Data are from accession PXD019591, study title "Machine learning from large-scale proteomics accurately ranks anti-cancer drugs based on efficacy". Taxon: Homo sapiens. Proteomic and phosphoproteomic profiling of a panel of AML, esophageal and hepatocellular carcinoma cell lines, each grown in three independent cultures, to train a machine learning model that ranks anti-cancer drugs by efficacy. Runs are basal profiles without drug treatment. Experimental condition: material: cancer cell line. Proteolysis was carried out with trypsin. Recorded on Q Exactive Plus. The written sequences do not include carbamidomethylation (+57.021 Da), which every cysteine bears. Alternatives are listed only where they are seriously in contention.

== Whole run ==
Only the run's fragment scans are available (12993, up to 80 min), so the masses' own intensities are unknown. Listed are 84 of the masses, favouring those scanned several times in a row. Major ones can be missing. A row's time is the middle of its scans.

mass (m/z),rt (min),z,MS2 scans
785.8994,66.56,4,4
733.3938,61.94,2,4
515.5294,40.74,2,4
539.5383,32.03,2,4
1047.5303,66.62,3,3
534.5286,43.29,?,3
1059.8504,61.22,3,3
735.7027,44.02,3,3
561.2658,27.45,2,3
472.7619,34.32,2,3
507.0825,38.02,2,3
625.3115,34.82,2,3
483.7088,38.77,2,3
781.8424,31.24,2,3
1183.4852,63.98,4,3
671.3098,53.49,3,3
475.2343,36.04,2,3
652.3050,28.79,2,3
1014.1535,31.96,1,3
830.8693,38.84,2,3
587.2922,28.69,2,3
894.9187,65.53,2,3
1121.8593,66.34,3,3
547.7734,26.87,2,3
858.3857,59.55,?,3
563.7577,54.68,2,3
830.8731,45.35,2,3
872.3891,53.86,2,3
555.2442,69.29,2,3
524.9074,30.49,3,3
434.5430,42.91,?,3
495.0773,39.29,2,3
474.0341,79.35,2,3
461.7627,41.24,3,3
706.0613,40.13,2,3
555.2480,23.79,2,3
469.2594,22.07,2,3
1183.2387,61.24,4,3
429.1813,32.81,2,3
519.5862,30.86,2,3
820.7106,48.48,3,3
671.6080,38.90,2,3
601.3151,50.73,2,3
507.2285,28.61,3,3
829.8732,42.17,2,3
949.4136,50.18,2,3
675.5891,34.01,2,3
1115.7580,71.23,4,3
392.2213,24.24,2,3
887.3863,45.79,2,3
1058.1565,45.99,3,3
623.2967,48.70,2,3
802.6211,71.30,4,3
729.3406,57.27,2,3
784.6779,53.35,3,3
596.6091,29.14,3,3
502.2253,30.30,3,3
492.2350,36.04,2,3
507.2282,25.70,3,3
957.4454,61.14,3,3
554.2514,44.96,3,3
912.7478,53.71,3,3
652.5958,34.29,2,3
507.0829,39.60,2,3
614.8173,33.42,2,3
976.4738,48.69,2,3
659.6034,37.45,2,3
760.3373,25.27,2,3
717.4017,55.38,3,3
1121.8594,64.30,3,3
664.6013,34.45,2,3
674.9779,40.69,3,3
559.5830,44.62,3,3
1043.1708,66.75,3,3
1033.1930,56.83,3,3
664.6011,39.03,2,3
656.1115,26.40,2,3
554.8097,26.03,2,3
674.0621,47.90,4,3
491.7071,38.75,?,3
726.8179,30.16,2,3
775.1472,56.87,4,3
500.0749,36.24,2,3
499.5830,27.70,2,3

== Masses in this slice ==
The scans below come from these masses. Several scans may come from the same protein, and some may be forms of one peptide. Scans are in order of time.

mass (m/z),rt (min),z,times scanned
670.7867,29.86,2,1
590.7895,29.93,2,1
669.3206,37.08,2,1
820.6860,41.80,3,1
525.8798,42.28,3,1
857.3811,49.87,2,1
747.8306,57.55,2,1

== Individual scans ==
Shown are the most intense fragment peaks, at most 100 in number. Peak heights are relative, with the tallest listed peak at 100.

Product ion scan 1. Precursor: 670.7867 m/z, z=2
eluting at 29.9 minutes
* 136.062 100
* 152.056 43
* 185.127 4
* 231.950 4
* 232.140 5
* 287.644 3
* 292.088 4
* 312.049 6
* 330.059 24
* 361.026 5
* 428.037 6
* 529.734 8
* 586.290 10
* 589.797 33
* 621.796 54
Candidate sequences:
1) ALM(ox)TSHGS(ph)VEGR, uncertain
2) ALM(ox)TS(ph)HGSVEGR, outside chance
3) ALM(ox)T(ph)SHGSVEGR, outside chance
Source protein: Protein ECT2 (ECT2, Q9H8V3)
Labelled peaks (first sequence): 232.14 [y2], 185.13 [b2], 586.29 [y6-H3PO4], 529.73 [y10-H3PO4 2+], 621.80 [p-H3PO4 2+]

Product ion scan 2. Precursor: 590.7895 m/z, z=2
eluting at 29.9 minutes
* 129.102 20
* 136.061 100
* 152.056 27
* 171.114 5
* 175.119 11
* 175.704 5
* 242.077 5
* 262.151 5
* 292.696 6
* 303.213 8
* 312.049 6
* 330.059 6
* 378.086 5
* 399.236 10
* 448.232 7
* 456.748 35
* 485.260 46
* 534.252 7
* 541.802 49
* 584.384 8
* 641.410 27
Candidate sequences:
1) LGDS(ph)SGPALKR, uncertain
2) LGDSS(ph)GPALKR, uncertain
Source protein: Septin-9 (SEPTIN9, Q9UHD8)
Labelled peaks (first sequence): 175.12 [y1], 303.21 [y2], 584.38 [y5], 292.70 [y5 2+], 641.41 [y6], 448.23 [y8 2+], 534.25 [y10 2+], 171.11 [b2], 399.24 [y8-H3PO4 2+], 456.75 [y9-H3PO4 2+], 485.26 [y10-H3PO4 2+], 541.80 [p-H3PO4 2+]

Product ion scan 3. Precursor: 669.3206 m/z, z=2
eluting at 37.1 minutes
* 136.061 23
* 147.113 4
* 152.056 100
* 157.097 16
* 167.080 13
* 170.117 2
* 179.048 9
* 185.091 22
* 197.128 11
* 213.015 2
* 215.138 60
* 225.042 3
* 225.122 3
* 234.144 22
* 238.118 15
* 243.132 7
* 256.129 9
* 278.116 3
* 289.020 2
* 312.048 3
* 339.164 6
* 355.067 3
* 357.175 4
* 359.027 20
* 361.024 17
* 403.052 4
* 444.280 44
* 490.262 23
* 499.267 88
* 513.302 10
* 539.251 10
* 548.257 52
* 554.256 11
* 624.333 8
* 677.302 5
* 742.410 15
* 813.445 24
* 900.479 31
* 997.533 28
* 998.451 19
Candidate sequences:
1) EIPSATQS(ph)PISK, probable
2) EIPSAT(ph)QSPISK, outside chance
Source protein: Myb-binding protein 1A (MYBBP1A, Q9BQG0)
Labelled peaks (first sequence): 147.11 [y1], 234.14 [y2], 444.28 [y4], 998.45 [y9], 548.26 [y10 2+], 243.13 [b2], 513.30 [y5-H3PO4], 742.41 [y7-H3PO4], 813.45 [y8-H3PO4], 900.48 [y9-H3PO4], 997.53 [y10-H3PO4], 499.27 [y10-H3PO4 2+], 539.25 [y10-H2O 2+], 225.12 [b2-H2O], 215.14 [a2], 157.10 [PS-CO internal], 167.08 [PS-H2O internal], 185.09 [PS internal], 238.12 [PSA-H2O internal], 256.13 [PSA internal], 357.18 [PSAT internal]

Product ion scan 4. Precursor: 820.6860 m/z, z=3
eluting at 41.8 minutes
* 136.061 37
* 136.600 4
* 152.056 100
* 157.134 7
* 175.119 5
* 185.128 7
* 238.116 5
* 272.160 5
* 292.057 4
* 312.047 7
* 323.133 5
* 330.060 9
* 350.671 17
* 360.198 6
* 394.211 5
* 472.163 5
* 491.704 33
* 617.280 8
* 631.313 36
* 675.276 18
Candidate sequences:
1) ALSSAVQASPTS(ph)PGGSPSS(ph)PSSGQR, uncertain
2) ALSSAVQASPTSPGGS(ph)PSS(ph)PSSGQR, outside chance
Source protein: Histone-lysine N-methyltransferase 2A (KMT2A, Q03164), if the peptide is right
Labelled peaks (first sequence): 175.12 [y1], 360.20 [y3], 631.31 [y6], 491.70 [y9 2+], 185.13 [b2], 272.16 [b3], 350.67 [y7-H3PO4 2+], 675.28 [y14-H3PO4 2+], 157.13 [a2]

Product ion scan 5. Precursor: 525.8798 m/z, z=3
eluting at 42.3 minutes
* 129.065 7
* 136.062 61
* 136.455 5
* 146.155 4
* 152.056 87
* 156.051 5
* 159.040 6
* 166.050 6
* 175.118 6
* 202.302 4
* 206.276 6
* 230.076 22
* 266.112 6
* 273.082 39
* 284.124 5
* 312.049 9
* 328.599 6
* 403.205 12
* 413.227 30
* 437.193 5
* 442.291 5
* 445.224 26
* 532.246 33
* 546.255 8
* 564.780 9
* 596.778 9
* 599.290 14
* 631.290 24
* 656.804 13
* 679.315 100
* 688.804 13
Candidate sequences:
1) TDS(ph)TSDGRPAWM(ox)R, probable
Source protein: Cytoplasmic dynein 1 heavy chain 1 (DYNC1H1, Q14204)
Labelled peaks: 175.12 [y1], 445.22 [y7 2+], 546.26 [y9 2+], 596.78 [y10 2+], 413.23 [y7-CH4SO 2+], 564.78 [y10-CH4SO 2+], 631.29 [y11-H3PO4 2+], 688.80 [y12-H3PO4 2+]

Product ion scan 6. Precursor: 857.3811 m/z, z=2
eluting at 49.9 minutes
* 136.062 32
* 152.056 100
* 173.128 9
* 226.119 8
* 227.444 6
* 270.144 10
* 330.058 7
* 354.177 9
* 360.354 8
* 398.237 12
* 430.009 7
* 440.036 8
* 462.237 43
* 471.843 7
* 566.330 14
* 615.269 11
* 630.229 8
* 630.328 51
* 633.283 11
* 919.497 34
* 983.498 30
Candidate sequences:
1) SLSFS(ph)EPQQPAPAM(ox)K, outside chance
2) S(ph)LSFSEPQQPAPAM(ox)K, outside chance
3) SLS(ph)FSEPQQPAPAM(ox)K, outside chance
Source protein: Zinc finger protein 395 (ZNF395, Q9H8N7), if the peptide is right
Labelled peaks (first sequence): 462.24 [y4], 630.33 [y6], 983.50 [y9], 398.24 [y4-CH4SO], 566.33 [y6-CH4SO], 919.50 [y9-CH4SO], 270.14 [b3-H2O], 633.28 [b6-H3PO4], 173.13 [a2], 354.18 [PQQ internal]

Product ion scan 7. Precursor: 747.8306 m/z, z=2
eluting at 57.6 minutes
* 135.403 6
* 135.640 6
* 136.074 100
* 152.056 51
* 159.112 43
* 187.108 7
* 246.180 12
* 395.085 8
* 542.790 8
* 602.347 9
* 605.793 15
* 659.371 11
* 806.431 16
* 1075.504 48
Candidate sequences:
1) SVYS(ph)GDFGNLEVK, favoured
Source protein: Synaptotagmin-like protein 2 (SYTL2, Q9HCH5), if the peptide is right
Labelled peaks: 246.18 [y2], 602.35 [y5], 659.37 [y6], 806.43 [y7], 187.11 [b2], 605.79 [y11-H3PO4 2+], 159.11 [a2], 136.07 [imm Y]

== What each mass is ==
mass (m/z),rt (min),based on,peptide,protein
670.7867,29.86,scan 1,ALM(ox)TSHGS(ph)VEGR (site uncertain),ECT2
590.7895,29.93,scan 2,LGDS(ph)SGPALKR (site uncertain),SEPTIN9
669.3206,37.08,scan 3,EIPSATQS(ph)PISK (site uncertain),MYBBP1A
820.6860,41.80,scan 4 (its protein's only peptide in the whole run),ALSSAVQASPTS(ph)PGGSPSS(ph)PSSGQR (only a guess),"KMT2A, if the peptide is right (rests on one peptide)"
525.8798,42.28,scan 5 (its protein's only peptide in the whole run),TDS(ph)TSDGRPAWM(ox)R,DYNC1H1 (rests on one peptide)
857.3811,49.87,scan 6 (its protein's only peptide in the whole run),SLSFS(ph)EPQQPAPAM(ox)K (only a guess),"ZNF395, if the peptide is right (rests on one peptide)"
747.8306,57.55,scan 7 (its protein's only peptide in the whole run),SVYS(ph)GDFGNLEVK (uncertain),"SYTL2, if the peptide is right (rests on one peptide)"